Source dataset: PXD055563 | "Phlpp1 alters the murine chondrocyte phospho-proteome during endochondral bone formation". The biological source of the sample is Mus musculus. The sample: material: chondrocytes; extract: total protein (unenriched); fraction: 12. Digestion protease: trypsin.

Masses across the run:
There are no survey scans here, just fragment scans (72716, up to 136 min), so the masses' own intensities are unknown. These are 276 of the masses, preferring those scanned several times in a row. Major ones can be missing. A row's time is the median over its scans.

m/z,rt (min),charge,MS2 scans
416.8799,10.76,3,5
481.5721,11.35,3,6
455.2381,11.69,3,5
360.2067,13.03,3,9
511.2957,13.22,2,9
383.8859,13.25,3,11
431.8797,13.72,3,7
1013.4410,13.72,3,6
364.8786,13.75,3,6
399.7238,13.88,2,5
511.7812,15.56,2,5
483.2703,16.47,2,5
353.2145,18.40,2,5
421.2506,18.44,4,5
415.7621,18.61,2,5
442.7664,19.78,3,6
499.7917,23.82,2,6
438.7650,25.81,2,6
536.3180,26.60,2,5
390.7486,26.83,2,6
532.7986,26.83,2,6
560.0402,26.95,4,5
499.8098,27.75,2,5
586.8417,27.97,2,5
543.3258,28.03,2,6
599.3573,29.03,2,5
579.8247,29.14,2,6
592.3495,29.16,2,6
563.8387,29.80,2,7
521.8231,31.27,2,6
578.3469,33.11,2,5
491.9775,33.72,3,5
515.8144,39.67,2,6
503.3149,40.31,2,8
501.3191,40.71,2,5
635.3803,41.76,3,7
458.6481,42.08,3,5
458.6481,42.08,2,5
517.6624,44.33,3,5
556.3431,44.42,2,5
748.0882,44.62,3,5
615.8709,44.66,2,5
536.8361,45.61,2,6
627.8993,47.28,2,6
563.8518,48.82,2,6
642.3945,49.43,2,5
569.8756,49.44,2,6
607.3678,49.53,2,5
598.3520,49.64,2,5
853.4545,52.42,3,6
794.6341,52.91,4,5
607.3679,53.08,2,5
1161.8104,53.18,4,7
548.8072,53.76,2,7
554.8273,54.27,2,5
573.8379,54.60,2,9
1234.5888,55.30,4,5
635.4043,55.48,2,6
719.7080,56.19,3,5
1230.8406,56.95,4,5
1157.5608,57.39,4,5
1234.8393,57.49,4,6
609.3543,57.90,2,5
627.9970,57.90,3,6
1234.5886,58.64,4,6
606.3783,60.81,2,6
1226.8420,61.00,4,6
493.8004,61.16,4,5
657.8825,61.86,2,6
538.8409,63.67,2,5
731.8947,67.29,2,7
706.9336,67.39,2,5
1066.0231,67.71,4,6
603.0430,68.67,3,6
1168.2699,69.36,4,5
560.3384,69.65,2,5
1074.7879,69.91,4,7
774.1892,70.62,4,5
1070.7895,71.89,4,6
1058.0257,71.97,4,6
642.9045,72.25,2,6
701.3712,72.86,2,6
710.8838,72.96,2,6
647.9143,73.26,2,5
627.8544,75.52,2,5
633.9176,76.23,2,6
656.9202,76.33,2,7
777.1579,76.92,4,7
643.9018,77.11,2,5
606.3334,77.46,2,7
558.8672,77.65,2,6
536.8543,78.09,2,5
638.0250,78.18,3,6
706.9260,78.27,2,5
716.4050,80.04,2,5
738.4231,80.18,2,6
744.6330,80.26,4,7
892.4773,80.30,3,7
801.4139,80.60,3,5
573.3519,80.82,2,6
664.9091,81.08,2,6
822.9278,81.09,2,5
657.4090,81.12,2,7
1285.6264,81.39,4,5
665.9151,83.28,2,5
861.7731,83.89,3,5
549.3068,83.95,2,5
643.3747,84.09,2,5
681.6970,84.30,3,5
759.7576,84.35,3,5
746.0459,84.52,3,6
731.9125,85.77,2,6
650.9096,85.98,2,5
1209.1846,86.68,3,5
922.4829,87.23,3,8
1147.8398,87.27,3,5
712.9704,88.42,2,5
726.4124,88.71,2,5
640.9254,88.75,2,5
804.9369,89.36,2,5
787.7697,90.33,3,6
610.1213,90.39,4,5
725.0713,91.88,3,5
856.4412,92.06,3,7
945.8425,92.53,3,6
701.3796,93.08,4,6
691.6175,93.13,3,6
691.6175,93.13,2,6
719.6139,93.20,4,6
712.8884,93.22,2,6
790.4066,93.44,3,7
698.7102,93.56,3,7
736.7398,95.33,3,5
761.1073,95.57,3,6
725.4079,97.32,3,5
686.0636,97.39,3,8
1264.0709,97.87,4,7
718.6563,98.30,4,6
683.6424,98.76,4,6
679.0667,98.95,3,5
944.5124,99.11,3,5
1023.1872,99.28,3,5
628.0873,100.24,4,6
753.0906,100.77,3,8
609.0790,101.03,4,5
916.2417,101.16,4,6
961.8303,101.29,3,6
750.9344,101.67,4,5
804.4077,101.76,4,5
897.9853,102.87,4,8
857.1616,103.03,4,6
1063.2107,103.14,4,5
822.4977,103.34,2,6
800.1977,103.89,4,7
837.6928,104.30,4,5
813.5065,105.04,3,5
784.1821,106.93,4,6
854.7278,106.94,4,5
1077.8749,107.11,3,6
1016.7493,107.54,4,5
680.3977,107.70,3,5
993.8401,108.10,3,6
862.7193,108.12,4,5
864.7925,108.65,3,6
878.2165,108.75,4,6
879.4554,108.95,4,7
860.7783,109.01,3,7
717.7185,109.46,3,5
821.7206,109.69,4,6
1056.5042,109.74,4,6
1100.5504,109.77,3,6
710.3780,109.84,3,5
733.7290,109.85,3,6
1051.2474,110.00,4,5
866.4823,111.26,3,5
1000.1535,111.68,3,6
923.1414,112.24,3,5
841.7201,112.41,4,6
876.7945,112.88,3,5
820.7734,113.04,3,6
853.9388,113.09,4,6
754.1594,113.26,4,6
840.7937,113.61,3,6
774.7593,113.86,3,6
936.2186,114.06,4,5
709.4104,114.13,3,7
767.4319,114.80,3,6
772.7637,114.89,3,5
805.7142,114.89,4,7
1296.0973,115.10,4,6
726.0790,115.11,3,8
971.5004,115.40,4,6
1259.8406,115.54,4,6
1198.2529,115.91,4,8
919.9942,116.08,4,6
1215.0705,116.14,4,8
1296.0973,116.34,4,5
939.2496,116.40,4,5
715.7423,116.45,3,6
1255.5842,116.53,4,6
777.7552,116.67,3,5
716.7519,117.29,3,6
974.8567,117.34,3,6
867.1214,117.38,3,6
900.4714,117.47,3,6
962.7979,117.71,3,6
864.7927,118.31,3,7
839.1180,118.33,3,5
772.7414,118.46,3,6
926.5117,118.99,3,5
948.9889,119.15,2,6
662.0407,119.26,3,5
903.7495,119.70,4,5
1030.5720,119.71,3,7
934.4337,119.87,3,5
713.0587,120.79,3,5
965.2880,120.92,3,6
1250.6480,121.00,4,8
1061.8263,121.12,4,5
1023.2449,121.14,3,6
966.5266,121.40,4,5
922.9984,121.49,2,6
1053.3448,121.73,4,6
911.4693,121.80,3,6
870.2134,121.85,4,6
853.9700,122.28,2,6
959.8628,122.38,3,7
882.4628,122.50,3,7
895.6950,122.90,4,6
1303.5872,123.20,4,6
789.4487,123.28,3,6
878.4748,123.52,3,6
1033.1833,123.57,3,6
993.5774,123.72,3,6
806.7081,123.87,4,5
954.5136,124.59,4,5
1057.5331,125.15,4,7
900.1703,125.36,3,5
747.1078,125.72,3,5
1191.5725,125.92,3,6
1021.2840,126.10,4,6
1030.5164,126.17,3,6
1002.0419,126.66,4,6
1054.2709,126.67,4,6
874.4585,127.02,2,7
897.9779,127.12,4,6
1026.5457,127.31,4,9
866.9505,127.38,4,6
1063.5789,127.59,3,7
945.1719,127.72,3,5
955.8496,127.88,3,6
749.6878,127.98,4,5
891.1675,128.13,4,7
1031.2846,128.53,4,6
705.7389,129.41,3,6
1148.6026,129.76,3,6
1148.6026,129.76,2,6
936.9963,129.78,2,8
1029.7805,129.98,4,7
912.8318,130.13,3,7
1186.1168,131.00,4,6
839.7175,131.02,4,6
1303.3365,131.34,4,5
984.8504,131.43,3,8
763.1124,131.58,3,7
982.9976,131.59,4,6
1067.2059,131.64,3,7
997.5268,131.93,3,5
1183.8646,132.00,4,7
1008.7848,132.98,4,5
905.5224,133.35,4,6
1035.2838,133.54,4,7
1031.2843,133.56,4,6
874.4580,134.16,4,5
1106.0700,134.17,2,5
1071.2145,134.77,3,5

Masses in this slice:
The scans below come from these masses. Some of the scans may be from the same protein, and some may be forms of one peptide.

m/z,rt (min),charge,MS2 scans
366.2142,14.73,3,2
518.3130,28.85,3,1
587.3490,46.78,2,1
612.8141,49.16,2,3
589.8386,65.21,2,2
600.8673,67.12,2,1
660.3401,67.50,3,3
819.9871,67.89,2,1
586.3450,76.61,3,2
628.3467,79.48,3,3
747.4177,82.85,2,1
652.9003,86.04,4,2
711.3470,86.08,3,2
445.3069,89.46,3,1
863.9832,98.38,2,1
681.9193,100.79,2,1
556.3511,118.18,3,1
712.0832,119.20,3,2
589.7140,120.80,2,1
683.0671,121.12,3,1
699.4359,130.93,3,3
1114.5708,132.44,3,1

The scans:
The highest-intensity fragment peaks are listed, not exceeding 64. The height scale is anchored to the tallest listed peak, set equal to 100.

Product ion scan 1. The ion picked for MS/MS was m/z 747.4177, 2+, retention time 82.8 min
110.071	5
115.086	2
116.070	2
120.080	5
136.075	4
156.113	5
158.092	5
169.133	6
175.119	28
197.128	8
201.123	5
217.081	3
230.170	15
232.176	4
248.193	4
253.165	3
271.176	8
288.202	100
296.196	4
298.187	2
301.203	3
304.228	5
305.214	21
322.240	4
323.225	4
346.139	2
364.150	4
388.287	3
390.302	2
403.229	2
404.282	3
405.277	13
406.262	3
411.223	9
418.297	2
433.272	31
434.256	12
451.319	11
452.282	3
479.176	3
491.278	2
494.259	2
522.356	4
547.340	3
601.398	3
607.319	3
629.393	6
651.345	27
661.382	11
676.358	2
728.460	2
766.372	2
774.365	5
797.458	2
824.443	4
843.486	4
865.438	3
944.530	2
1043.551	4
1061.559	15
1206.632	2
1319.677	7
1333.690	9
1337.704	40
Top candidate: [TMTpro]-QPVVDTFDIR, 99%
Fragment assignments: 175.119 (y1); 288.202 (y2); 403.229 (y3); 651.345 (y5); 766.372 (y6); 865.438 (y7); 1061.559 (y9); 433.272 (b1); 629.393 (b3); 728.460 (b4); 843.486 (b5); 944.530 (b6); 1206.632 (b8); 158.092 (y1-NH3); 271.176 (y2-NH3); 1043.551 (y9-H2O); 405.277 (a1); 601.398 (a3); 169.133 (PV-CO internal); 197.128 (PV internal); 217.081 (DT internal); 296.196 (PVV internal); 346.139 (DTF-H2O internal); 364.150 (DTF internal); 411.223 (PVVD internal); 479.176 (DTFD internal); 120.080 (Imm-F); 305.214 (intact tag)

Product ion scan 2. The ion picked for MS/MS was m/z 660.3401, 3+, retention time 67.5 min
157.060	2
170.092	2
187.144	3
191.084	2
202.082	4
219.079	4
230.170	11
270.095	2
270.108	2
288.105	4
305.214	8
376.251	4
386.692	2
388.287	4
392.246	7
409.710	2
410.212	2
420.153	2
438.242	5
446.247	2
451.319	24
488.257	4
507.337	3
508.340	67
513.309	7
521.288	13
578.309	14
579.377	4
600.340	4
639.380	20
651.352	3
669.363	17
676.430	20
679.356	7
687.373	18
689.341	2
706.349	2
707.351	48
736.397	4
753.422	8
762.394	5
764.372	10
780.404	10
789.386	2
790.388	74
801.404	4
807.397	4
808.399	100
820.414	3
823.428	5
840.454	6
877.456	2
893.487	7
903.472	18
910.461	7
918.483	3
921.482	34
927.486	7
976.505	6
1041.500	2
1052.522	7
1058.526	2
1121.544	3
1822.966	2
Top candidate: [TMTpro]-SEGETIMSSNMGK[TMTpro], 99%
Fragment assignments: 451.319 (y1); 508.340 (y2); 639.380 (y3); 753.422 (y4); 840.454 (y5); 927.486 (y6); 1058.526 (y7); 392.246 (b1); 521.288 (b2); 578.309 (b3); 707.351 (b4); 808.399 (b5); 921.482 (b6); 1052.522 (b7); 736.397 (y4-NH3); 823.428 (y5-NH3); 910.461 (y6-NH3); 1041.500 (y7-NH3); 689.341 (b4-H2O); 790.388 (b5-H2O); 903.472 (b6-H2O); 1121.544 (b8-H2O); 679.356 (a4); 780.404 (a5); 893.487 (a6); 191.084 (MS-CO internal); 202.082 (SN internal); 219.079 (MS internal); 420.153 (MSSN internal); 305.214 (intact tag)

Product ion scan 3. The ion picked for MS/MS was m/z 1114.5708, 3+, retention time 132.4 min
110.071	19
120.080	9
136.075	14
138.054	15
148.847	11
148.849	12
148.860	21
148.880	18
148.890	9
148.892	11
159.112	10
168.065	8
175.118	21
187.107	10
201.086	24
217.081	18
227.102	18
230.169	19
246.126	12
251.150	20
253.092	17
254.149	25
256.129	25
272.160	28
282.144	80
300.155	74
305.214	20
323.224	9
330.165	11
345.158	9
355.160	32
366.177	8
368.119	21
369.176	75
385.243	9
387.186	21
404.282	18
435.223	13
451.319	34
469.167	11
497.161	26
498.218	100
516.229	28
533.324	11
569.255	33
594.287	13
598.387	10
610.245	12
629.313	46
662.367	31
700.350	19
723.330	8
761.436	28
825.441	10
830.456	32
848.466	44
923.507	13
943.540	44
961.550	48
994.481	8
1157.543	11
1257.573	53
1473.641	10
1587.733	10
Top candidate: [TMTpro]-VEEVSLPEQVDIIISEPMGYMLFNER, 90%
Fragment assignments: 175.118 (y1); 1257.573 (y10); 1473.641 (y12); 404.282 (b1); 533.324 (b2); 662.367 (b3); 761.436 (b4); 848.466 (b5); 961.550 (b6); 830.456 (b5-H2O); 943.540 (b6-H2O); 330.165 (ISE internal); 355.160 (PEQ internal); 569.255 (PEQVD internal); 120.080 (Imm-F); 136.075 (Imm-Y); 305.214 (intact tag)

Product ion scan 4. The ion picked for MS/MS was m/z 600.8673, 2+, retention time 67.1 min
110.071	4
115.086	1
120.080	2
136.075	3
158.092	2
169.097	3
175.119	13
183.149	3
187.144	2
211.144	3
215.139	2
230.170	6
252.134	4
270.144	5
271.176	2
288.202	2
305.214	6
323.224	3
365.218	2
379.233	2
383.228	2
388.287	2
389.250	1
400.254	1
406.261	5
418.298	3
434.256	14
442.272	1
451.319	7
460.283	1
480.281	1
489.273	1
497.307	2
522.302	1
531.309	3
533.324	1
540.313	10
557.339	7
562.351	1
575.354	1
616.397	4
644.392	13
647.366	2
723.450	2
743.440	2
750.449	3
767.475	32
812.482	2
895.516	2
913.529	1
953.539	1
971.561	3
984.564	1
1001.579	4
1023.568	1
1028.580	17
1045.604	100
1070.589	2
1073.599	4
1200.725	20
Top candidate: [TMTpro]-EPLPATLR, 99%
Fragment assignments: 175.119 (y1); 288.202 (y2); 389.250 (y3); 460.283 (y4); 557.339 (y5); 767.475 (y7); 434.256 (b1); 531.309 (b2); 644.392 (b3); 812.482 (b5); 913.529 (b6); 158.092 (y1-NH3); 271.176 (y2-NH3); 442.272 (y4-H2O); 540.313 (y5-NH3); 750.449 (y7-NH3); 895.516 (b6-H2O); 406.261 (a1); 616.397 (a3); 1200.725 (p); 252.134 (PAT-H2O internal); 270.144 (PAT internal); 379.233 (PLPA internal); 383.228 (LPAT internal); 480.281 (PLPAT internal); 305.214 (intact tag)

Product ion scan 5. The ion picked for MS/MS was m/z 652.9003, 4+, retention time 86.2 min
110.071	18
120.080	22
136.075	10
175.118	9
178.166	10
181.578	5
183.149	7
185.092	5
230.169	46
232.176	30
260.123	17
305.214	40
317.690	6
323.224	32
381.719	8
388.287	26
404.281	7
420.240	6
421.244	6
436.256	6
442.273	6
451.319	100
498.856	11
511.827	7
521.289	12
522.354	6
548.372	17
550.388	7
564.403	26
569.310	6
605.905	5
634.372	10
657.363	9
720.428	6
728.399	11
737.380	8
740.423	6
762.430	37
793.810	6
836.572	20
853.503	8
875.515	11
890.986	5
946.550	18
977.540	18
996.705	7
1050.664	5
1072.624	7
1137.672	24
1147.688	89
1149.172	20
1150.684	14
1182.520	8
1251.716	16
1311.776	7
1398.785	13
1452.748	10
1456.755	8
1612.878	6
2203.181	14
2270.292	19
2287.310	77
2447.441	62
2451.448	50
Top candidate: [TMTpro]-GK[TMTpro]EVDNFVDK[TMTpro]LK[TMTpro], 99%
Fragment assignments: 451.319 (y1); 564.403 (y2); 996.705 (y3); 498.856 (y3++); 605.905 (y5++); 511.827 (b4++); 1137.672 (b5); 1251.716 (b6); 1398.785 (b7); 1612.878 (b9); 740.423 (b8-H2O++); 120.080 (Imm-F); 305.214 (intact tag)

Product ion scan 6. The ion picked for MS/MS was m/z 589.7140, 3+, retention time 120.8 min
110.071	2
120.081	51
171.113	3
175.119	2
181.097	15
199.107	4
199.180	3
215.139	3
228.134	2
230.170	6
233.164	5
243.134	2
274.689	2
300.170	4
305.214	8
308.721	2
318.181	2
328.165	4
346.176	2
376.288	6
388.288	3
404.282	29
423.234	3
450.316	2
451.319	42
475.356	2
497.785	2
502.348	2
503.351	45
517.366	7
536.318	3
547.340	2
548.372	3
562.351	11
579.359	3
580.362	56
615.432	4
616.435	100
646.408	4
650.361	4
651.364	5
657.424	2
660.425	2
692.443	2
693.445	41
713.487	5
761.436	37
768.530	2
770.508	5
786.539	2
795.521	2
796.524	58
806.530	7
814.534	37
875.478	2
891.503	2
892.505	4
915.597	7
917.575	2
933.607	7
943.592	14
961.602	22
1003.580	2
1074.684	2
Top candidate: [TMTpro]-VVLPTFILEK[TMTpro], 99%
Fragment assignments: 451.319 (y1); 580.362 (y2); 693.445 (y3); 806.530 (y4); 404.282 (b1); 503.351 (b2); 616.435 (b3); 713.487 (b4); 814.534 (b5); 961.602 (b6); 1074.684 (b7); 562.351 (y2-H2O); 796.524 (b5-H2O); 943.592 (b6-H2O); 376.288 (a1); 475.356 (a2); 786.539 (a5); 933.607 (a6); 171.113 (PT-CO internal); 181.097 (PT-H2O internal); 199.107 (PT internal); 215.139 (LE-CO internal); 243.134 (LE internal); 328.165 (PTF-H2O internal); 346.176 (PTF internal); 120.081 (Imm-F); 305.214 (intact tag)
Apparently also in the isolation window: [TMTpro]-VLEDIQLNLFTR/3 at m/z 589.01, with 175.119 (y1); 423.234 (y3); 517.366 (b2); 536.318 (y4); 646.408 (b3); 650.361 (y5); 761.436 (b4); 891.503 (y7)

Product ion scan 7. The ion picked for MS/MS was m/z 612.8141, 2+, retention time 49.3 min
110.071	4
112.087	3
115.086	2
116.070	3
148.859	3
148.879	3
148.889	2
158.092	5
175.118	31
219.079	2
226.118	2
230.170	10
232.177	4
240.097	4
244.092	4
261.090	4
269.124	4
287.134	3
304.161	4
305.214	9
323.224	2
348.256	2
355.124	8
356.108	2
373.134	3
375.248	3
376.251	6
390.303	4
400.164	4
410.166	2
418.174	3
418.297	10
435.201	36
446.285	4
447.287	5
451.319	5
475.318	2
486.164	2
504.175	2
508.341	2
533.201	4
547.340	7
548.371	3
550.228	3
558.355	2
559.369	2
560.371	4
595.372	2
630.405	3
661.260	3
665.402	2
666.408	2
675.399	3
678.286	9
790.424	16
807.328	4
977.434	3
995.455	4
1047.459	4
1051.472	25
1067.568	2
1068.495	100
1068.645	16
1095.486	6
Top candidate: [TMTpro]-LEQDMER, 99%
Fragment assignments: 175.118 (y1); 304.161 (y2); 435.201 (y3); 550.228 (y4); 678.286 (y5); 807.328 (y6); 418.297 (b1); 547.340 (b2); 675.399 (b3); 790.424 (b4); 158.092 (y1-NH3); 287.134 (y2-NH3); 418.174 (y3-NH3); 533.201 (y4-NH3); 661.260 (y5-NH3); 390.303 (a1); 355.124 (EQD-H2O internal); 373.134 (EQD internal); 504.175 (EQDM internal); 112.087 (Imm-R-NH3); 305.214 (intact tag)

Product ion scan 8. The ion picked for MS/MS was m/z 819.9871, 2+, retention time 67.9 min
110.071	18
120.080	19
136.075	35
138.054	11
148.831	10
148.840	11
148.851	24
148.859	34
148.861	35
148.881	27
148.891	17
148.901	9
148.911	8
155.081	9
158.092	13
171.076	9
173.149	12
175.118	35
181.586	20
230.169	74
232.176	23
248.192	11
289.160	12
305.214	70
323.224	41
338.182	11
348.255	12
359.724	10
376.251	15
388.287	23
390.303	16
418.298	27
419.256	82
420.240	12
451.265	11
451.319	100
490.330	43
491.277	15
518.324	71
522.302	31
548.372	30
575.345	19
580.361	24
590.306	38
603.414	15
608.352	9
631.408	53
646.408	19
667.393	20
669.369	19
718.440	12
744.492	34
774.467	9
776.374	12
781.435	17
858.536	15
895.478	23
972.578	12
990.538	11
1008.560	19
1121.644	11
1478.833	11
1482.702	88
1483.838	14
Top candidate: [TMTpro]-NVLLNNSEK[TMTpro], 99%
Fragment assignments: 451.319 (y1); 580.361 (y2); 667.393 (y3); 781.435 (y4); 895.478 (y5); 1008.560 (y6); 1121.644 (y7); 419.256 (b1); 518.324 (b2); 631.408 (b3); 744.492 (b4); 858.536 (b5); 972.578 (b6); 490.330 (a2); 603.414 (a3); 305.214 (intact tag)

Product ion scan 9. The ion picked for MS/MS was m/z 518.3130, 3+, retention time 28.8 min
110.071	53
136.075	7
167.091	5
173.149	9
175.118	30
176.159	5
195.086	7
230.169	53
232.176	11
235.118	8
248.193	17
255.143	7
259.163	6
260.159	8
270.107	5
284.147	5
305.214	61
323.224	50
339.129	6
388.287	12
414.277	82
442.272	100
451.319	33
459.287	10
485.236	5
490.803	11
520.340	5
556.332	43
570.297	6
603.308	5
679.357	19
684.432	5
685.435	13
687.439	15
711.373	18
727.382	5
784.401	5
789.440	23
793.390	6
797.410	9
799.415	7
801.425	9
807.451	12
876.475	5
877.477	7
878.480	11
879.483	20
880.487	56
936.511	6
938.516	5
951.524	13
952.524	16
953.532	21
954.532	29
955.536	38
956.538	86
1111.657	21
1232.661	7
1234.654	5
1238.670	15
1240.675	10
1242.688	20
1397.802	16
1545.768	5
Top candidate: no reliable match

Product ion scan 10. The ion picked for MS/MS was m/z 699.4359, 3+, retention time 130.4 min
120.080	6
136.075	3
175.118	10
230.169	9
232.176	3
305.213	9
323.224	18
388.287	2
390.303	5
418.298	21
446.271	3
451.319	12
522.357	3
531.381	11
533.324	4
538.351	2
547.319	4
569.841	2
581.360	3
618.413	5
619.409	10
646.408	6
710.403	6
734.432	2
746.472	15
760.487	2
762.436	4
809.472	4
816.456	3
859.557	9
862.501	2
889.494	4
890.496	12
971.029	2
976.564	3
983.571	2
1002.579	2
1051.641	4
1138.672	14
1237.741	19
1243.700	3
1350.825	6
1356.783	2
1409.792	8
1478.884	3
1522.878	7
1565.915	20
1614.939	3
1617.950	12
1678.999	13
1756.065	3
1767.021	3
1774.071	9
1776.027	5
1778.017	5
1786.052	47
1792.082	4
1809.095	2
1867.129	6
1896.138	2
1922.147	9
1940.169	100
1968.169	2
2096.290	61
Top candidate: [TMTpro]-LLSQLK[TMTpro]LGMDLTR, 90%
Fragment assignments: 175.118 (y1); 1237.741 (y8); 1350.825 (y9); 1478.884 (y10); 1565.915 (y11); 1678.999 (y12); 418.298 (b1); 531.381 (b2); 618.413 (b3); 746.472 (b4); 859.557 (b5); 1922.147 (b12); 390.303 (a1); 305.213 (intact tag)

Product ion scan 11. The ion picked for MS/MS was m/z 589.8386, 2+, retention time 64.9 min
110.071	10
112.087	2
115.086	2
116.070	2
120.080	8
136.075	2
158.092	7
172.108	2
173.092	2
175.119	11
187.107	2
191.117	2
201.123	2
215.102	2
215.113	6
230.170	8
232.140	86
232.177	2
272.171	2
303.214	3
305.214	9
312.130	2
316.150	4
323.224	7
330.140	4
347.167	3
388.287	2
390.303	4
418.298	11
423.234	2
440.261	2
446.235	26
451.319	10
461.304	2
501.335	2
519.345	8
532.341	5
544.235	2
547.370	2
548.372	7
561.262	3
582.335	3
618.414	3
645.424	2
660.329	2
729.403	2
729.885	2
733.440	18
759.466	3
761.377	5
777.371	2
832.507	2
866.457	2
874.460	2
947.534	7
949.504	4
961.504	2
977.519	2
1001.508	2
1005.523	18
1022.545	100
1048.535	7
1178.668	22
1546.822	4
Top candidate: [TMTpro]-LTVDVDGR, 99%
Fragment assignments: 175.119 (y1); 232.140 (y2); 347.167 (y3); 446.235 (y4); 561.262 (y5); 660.329 (y6); 761.377 (y7); 418.298 (b1); 519.345 (b2); 618.414 (b3); 733.440 (b4); 832.507 (b5); 947.534 (b6); 158.092 (y1-NH3); 215.113 (y2-NH3); 330.140 (y3-NH3); 544.235 (y5-NH3); 501.335 (b2-H2O); 390.303 (a1); 1178.668 (p); 187.107 (VD-CO internal); 201.123 (TV internal); 215.102 (VD internal); 316.150 (TVD internal); 112.087 (Imm-R-NH3); 305.214 (intact tag)

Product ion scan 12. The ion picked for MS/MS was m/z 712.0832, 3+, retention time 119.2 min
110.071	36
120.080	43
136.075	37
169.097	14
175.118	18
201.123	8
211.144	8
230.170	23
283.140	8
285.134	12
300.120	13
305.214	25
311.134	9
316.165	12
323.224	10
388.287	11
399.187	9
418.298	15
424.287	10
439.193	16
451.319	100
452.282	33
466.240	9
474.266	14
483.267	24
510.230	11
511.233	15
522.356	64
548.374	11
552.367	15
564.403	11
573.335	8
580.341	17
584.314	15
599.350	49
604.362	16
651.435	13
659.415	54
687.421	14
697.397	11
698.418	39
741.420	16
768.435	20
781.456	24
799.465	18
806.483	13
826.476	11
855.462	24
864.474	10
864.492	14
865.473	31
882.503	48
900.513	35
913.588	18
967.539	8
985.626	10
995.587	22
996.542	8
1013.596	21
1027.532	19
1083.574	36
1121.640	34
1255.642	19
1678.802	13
Top candidate: [TMTpro]-FFVTTLPAFFHAK[TMTpro], 99%
Fragment assignments: 451.319 (y1); 522.356 (y2); 659.415 (y3); 806.483 (y4); 1121.640 (y7); 452.282 (b1); 599.350 (b2); 698.418 (b3); 799.465 (b4); 900.513 (b5); 1013.596 (b6); 781.456 (b4-H2O); 882.503 (b5-H2O); 995.587 (b6-H2O); 424.287 (a1); 169.097 (PA internal); 201.123 (VT internal); 211.144 (LP internal); 285.134 (FH internal); 316.165 (PAF internal); 110.071 (Imm-H); 120.080 (Imm-F); 305.214 (intact tag)
Apparently also in the isolation window: [TMTpro]-FQIGDYLDIAITPPNR/3 at m/z 713.06, with 175.118 (y1); 483.267 (y4); 580.341 (b2); 584.314 (y5); 697.397 (y6); 768.435 (y7); 865.473 (b5); 996.542 (y9)

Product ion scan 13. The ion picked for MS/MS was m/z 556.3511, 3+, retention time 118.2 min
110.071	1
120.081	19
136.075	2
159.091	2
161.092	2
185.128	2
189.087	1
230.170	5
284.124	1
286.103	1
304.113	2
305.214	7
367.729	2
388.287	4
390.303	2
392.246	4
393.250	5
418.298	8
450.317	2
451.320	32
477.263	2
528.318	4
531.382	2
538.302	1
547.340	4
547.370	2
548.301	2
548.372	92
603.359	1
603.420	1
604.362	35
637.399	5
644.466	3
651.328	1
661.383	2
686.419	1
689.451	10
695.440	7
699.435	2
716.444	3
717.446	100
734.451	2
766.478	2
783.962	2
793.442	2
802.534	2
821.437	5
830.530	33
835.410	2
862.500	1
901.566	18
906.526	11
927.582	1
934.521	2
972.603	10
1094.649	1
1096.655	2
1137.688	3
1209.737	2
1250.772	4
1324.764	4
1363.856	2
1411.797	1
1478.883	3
Top candidate: [TMTpro]-IEGLLAAFPK[TMTpro], 99%
Fragment assignments: 451.320 (y1); 548.372 (y2); 695.440 (y3); 766.478 (y4); 418.298 (b1); 547.340 (b2); 604.362 (b3); 717.446 (b4); 830.530 (b5); 901.566 (b6); 972.603 (b7); 699.435 (b4-H2O); 390.303 (a1); 689.451 (a4); 802.534 (a5); 185.128 (LA internal); 120.081 (Imm-F); 305.214 (intact tag)

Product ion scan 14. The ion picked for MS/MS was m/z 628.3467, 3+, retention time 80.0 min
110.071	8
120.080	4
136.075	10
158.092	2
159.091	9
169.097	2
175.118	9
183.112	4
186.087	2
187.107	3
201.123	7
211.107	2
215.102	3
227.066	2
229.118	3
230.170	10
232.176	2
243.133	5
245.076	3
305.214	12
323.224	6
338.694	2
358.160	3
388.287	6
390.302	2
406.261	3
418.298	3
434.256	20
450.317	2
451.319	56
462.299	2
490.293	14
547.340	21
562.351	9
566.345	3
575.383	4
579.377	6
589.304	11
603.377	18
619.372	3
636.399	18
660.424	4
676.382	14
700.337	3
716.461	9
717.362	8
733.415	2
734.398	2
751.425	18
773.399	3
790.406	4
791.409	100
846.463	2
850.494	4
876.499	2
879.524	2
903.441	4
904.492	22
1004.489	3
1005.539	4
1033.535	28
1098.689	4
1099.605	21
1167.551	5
Top candidate: [TMTpro]-ELEDLEVDGQK[TMTpro], 99%
Fragment assignments: 451.319 (y1); 579.377 (y2); 636.399 (y3); 751.425 (y4); 850.494 (y5); 434.256 (b1); 547.340 (b2); 676.382 (b3); 791.409 (b4); 904.492 (b5); 1033.535 (b6); 562.351 (y2-NH3); 619.372 (y3-NH3); 733.415 (y4-H2O); 734.398 (y4-NH3); 773.399 (b4-H2O); 406.261 (a1); 876.499 (a5); 1005.539 (a6); 158.092 (GQ-CO internal); 186.087 (GQ internal); 187.107 (VD-CO internal); 201.123 (DL-CO internal); 215.102 (VD internal); 227.066 (ED-H2O internal); 229.118 (DL internal); 243.133 (LE internal); 245.076 (ED internal); 358.160 (LED internal); 305.214 (intact tag)

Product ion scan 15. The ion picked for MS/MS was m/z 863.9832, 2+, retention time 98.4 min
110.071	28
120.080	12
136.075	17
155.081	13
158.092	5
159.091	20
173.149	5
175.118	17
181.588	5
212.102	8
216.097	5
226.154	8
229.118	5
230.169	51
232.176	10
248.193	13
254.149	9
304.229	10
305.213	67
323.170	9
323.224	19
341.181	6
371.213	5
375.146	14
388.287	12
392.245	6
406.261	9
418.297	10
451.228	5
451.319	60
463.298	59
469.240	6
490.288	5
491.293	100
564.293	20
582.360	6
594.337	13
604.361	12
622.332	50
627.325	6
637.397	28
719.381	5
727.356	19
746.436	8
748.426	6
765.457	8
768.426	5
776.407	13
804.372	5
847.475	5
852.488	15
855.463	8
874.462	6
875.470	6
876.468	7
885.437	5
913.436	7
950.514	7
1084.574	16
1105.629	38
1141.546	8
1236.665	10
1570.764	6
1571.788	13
Top candidate: [TMTpro]-WMPGVSQWK[TMTpro], 99%
Fragment assignments: 451.319 (y1); 637.397 (y2); 765.457 (y3); 852.488 (y4); 1105.629 (y7); 1236.665 (y8); 491.293 (b1); 622.332 (b2); 719.381 (b3); 776.407 (b4); 875.470 (b5); 748.426 (y3-NH3); 463.298 (a1); 594.337 (a2); 847.475 (a5); 855.463 (p-NH3++); 155.081 (PG internal); 216.097 (SQ internal); 254.149 (PGV internal); 341.181 (PGVS internal); 469.240 (PGVSQ internal); 159.091 (Imm-W); 305.213 (intact tag)

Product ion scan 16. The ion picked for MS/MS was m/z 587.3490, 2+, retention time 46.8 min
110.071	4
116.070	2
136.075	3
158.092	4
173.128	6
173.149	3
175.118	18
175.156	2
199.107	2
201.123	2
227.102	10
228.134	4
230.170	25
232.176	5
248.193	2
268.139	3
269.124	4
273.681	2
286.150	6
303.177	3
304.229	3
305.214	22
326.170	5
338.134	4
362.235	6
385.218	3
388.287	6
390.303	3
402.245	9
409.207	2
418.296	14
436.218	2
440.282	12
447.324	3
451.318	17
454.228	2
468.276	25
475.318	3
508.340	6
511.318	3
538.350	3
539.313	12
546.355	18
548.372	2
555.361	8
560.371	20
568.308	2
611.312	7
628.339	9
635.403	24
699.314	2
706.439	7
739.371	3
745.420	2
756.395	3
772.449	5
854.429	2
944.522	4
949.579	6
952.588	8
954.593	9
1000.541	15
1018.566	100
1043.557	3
Top candidate: [TMTpro]-LQPEVQR, 99%
Fragment assignments: 175.118 (y1); 303.177 (y2); 402.245 (y3); 628.339 (y5); 756.395 (y6); 418.296 (b1); 546.355 (b2); 772.449 (b4); 158.092 (y1-NH3); 286.150 (y2-NH3); 385.218 (y3-NH3); 611.312 (y5-NH3); 739.371 (y6-NH3); 390.303 (a1); 305.214 (intact tag)

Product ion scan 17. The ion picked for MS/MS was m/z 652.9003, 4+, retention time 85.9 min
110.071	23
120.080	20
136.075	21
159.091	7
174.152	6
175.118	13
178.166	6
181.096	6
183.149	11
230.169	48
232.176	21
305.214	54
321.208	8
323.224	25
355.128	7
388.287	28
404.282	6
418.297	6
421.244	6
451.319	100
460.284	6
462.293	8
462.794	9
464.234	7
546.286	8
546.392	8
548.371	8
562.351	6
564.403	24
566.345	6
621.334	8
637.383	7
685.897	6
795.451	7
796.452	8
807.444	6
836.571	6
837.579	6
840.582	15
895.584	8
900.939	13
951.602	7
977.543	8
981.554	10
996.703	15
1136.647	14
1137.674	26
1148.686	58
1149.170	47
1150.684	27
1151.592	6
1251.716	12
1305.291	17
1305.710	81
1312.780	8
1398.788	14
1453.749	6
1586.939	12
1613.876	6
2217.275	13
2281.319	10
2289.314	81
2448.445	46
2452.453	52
The same precursor as scan 5 and at about the same time. Shared peaks include scan 5's b5, b6, b7, y1, y2 and y3.
Top candidate: [TMTpro]-GK[TMTpro]EVDNFVDK[TMTpro]LK[TMTpro], 99%
Fragment assignments: 451.319 (y1); 564.403 (y2); 996.703 (y3); 1586.939 (y8); 462.293 (b3++); 1137.674 (b5); 1251.716 (b6); 1398.788 (b7); 546.392 (y2-H2O); 895.584 (a3); 120.080 (Imm-F); 305.214 (intact tag); 462.794 (b3++ 13C)

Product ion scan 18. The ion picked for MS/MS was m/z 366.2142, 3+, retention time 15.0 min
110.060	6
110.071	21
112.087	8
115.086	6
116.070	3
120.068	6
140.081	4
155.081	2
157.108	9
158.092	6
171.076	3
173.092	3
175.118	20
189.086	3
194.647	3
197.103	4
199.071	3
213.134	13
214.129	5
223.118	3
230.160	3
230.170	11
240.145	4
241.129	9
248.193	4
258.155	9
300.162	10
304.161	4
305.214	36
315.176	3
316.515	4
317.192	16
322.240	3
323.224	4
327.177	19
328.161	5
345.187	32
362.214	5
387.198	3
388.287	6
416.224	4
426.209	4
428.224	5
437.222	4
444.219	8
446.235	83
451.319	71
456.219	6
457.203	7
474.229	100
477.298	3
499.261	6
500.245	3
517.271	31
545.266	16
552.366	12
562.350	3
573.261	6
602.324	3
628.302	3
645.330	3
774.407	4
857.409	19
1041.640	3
Top candidate: RTSEATK[TMTpro], 99%
Fragment assignments: 451.319 (y1); 552.366 (y2); 258.155 (b2); 345.187 (b3); 474.229 (b4); 545.266 (b5); 240.145 (b2-H2O); 241.129 (b2-NH3); 327.177 (b3-H2O); 328.161 (b3-NH3); 456.219 (b4-H2O); 457.203 (b4-NH3); 628.302 (b6-H2O); 230.160 (a2); 317.192 (a3); 446.235 (a4); 517.271 (a5); 155.081 (AT-H2O internal); 171.076 (TS-H2O internal); 173.092 (AT internal); 189.086 (TS internal); 112.087 (Imm-R-NH3); 305.214 (intact tag)

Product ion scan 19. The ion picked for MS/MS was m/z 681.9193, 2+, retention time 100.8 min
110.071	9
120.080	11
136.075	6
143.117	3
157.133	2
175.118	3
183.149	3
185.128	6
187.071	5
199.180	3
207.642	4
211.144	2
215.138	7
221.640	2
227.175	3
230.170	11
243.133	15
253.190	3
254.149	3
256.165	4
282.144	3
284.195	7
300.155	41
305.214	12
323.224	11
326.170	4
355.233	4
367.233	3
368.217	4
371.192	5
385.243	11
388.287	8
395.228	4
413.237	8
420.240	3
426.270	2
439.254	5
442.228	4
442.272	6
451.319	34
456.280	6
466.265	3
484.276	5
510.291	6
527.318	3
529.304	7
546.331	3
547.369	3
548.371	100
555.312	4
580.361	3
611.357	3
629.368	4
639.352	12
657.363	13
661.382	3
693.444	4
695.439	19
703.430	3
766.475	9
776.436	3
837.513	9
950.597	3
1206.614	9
Compared with scan 13, this peptide measures about 304.21 Da lighter. Shared peaks include scan 13's y1, y2, y3 and y4. Shifted by that mass: that scan's b2 to 243.133, b3 to 300.155, b4 to 413.237.
Top candidate: IEGLLAAFPK[TMTpro], 99%
Fragment assignments: 451.319 (y1); 548.371 (y2); 695.439 (y3); 766.475 (y4); 837.513 (y5); 950.597 (y6); 243.133 (b2); 300.155 (b3); 413.237 (b4); 282.144 (b3-H2O); 395.228 (b4-H2O); 215.138 (a2); 385.243 (a4); 157.133 (LA-CO internal); 185.128 (LA internal); 187.071 (EG internal); 199.180 (LL-CO internal); 227.175 (LL internal); 256.165 (LAA internal); 284.195 (GLL internal); 355.233 (GLLA internal); 120.080 (Imm-F); 305.214 (intact tag)

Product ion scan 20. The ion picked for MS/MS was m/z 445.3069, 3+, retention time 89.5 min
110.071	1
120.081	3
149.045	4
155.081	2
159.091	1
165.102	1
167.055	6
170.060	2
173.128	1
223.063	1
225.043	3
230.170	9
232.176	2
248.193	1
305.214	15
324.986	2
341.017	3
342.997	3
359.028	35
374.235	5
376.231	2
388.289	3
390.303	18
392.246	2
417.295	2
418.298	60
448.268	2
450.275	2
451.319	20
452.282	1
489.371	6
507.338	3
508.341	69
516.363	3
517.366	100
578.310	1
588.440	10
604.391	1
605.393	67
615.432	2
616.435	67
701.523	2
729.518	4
Top candidate: [TMTpro]-IVVIPGK[TMTpro], 98%
Fragment assignments: 451.319 (y1); 508.341 (y2); 605.393 (y3); 418.298 (b1); 517.366 (b2); 616.435 (b3); 729.518 (b4); 390.303 (a1); 489.371 (a2); 588.440 (a3); 701.523 (a4); 155.081 (PG internal); 305.214 (intact tag)

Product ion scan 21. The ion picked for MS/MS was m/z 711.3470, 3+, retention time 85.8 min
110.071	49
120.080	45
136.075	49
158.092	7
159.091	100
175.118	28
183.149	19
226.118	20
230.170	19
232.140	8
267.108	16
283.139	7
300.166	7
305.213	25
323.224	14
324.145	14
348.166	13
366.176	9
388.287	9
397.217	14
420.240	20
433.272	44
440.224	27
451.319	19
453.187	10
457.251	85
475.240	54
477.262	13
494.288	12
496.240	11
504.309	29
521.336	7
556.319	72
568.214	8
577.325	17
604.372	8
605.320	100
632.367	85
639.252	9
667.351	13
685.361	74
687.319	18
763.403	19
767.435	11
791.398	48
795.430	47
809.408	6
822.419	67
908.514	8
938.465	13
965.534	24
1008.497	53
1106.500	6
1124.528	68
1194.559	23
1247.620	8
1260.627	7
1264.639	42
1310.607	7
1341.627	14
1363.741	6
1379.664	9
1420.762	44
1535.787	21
Top candidate: [TMTpro]-DGQWFADWHEVPQGR, 99%
Fragment assignments: 175.118 (y1); 232.140 (y2); 457.251 (y4); 556.319 (y5); 685.361 (y6); 822.419 (y7); 1008.497 (y8); 1194.559 (y10); 1341.627 (y11); 420.240 (b1); 477.262 (b2); 605.320 (b3); 791.398 (b4); 938.465 (b5); 1124.528 (b7); 1310.607 (b8); 158.092 (y1-NH3); 440.224 (y4-NH3); 667.351 (y6-H2O); 496.240 (y8-NH3++); 1106.500 (y9-NH3); 577.325 (a3); 763.403 (a4); 226.118 (PQ internal); 267.108 (HE internal); 283.139 (PQG internal); 324.145 (WH internal); 348.166 (HEV-H2O internal); 366.176 (HEV internal); 453.187 (WHE internal); 568.214 (DWHE internal); 110.071 (Imm-H); 120.080 (Imm-F); 159.091 (Imm-W); 305.213 (intact tag)

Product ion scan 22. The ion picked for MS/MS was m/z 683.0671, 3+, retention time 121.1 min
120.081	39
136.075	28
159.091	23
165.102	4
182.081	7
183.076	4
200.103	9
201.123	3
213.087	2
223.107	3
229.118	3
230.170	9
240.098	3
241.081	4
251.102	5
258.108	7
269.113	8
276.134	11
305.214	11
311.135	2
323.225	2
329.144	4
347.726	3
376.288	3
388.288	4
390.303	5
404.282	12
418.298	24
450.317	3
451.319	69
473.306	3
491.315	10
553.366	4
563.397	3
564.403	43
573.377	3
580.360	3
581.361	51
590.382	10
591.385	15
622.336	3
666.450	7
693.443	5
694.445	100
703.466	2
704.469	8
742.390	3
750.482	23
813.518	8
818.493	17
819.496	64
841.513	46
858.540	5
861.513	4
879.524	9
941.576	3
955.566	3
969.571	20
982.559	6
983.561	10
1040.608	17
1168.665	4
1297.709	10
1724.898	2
Top candidate: [TMTpro]-LYLFQAQEWLK[TMTpro], 99%
Fragment assignments: 451.319 (y1); 564.403 (y2); 750.482 (y3); 879.524 (y4); 418.298 (b1); 581.361 (b2); 694.445 (b3); 841.513 (b4); 969.571 (b5); 1040.608 (b6); 1168.665 (b7); 1297.709 (b8); 861.513 (y4-H2O); 390.303 (a1); 553.366 (a2); 666.450 (a3); 813.518 (a4); 941.576 (a5); 200.103 (QA internal); 240.098 (QE-H2O internal); 258.108 (QE internal); 276.134 (FQ internal); 311.135 (AQE-H2O internal); 329.144 (AQE internal); 120.081 (Imm-F); 136.075 (Imm-Y); 159.091 (Imm-W); 305.214 (intact tag)

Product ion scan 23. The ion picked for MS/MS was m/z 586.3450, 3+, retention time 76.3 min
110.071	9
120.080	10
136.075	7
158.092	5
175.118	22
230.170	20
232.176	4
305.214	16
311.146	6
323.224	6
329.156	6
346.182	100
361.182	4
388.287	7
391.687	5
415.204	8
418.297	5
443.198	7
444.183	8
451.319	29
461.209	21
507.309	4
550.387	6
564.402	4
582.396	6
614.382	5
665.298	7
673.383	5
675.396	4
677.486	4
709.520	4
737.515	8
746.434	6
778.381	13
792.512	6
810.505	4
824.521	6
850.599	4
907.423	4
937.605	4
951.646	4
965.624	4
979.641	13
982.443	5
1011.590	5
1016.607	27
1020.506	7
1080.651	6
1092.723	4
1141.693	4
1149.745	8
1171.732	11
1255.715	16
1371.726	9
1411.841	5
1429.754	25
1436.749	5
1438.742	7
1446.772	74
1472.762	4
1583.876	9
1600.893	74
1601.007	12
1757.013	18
Top candidate: [TMTpro]-K[TMTpro]LEIGFN[Deamidated]GNR, 99%
Fragment assignments: 175.118 (y1); 346.182 (y3); 461.209 (y4); 665.298 (y6); 778.381 (y7); 907.423 (y8); 1020.506 (y9); 737.515 (b1); 850.599 (b2); 979.641 (b3); 1092.723 (b4); 1149.745 (b5); 1411.841 (b7); 158.092 (y1-NH3); 329.156 (y3-NH3); 443.198 (y4-H2O); 444.183 (y4-NH3); 709.520 (a1); 951.646 (a3); 1757.013 (p); 120.080 (Imm-F); 305.214 (intact tag)

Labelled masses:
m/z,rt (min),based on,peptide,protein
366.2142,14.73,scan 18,RTSEATK[TMTpro],Arcn1
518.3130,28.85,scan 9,not assigned,-
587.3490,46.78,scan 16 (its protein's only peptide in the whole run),[TMTpro]-LQPEVQR,Tbc1d24 (rests on one peptide)
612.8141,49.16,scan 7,[TMTpro]-LEQDMER,Zc3h15
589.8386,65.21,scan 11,[TMTpro]-LTVDVDGR,Nsun2
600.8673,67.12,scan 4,[TMTpro]-EPLPATLR,Nsun2
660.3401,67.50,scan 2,[TMTpro]-SEGETIMSSNMGK[TMTpro],Arcn1
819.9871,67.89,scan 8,[TMTpro]-NVLLNNSEK[TMTpro],Nsun2
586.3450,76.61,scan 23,[TMTpro]-K[TMTpro]LEIGFN[Deamidated]GNR,Tm9sf3
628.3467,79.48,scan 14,[TMTpro]-ELEDLEVDGQK[TMTpro],Nsun2
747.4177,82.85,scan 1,[TMTpro]-QPVVDTFDIR,Carm1
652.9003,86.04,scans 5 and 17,[TMTpro]-GK[TMTpro]EVDNFVDK[TMTpro]LK[TMTpro],Arcn1
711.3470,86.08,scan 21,[TMTpro]-DGQWFADWHEVPQGR,Nsun2
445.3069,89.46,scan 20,[TMTpro]-IVVIPGK[TMTpro],Carm1
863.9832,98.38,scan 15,[TMTpro]-WMPGVSQWK[TMTpro],Nsun2
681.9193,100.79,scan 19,IEGLLAAFPK[TMTpro],Arcn1
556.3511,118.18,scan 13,[TMTpro]-IEGLLAAFPK[TMTpro],Arcn1
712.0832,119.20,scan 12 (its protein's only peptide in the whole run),[TMTpro]-FFVTTLPAFFHAK[TMTpro],Tmx4 (rests on one peptide)
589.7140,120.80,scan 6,[TMTpro]-VVLPTFILEK[TMTpro],Osbpl11 (or a close relative)
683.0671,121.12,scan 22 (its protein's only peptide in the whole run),[TMTpro]-LYLFQAQEWLK[TMTpro],Gpr180 (rests on one peptide)
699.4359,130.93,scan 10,[TMTpro]-LLSQLK[TMTpro]LGMDLTR,Osbpl11
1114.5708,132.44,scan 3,[TMTpro]-VEEVSLPEQVDIIISEPMGYMLFNER,Carm1

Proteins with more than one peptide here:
- Scans 1, 3 and 20: 3 peptides of Histone-arginine methyltransferase CARM1 (Carm1, Q9WVG6). These scans cover residues 236-268 and 338-347 of its 608 residues.
- Scans 2, 5, 13, 17, 18 and 19: 4 peptides of Coatomer subunit delta (Arcn1, Q5XJY5). These scans cover residues 29-38 and 232-263 of its 511 residues.
- Scans 4, 8, 11, 14, 15 and 21: 6 peptides of RNA cytosine C(5)-methyltransferase NSUN2 (Nsun2, Q1HFZ0). These scans cover residues 72-79, 101-111, 249-256, 357-365, 370-384 and 568-576 of its 757 residues.
- Scans 6 and 10: 2 peptides of Oxysterol-binding protein-related protein 11 (Osbpl11, Q8CI95). These scans cover residues 378-400 of its 751 residues. 1 of the peptides could also come from a close relative.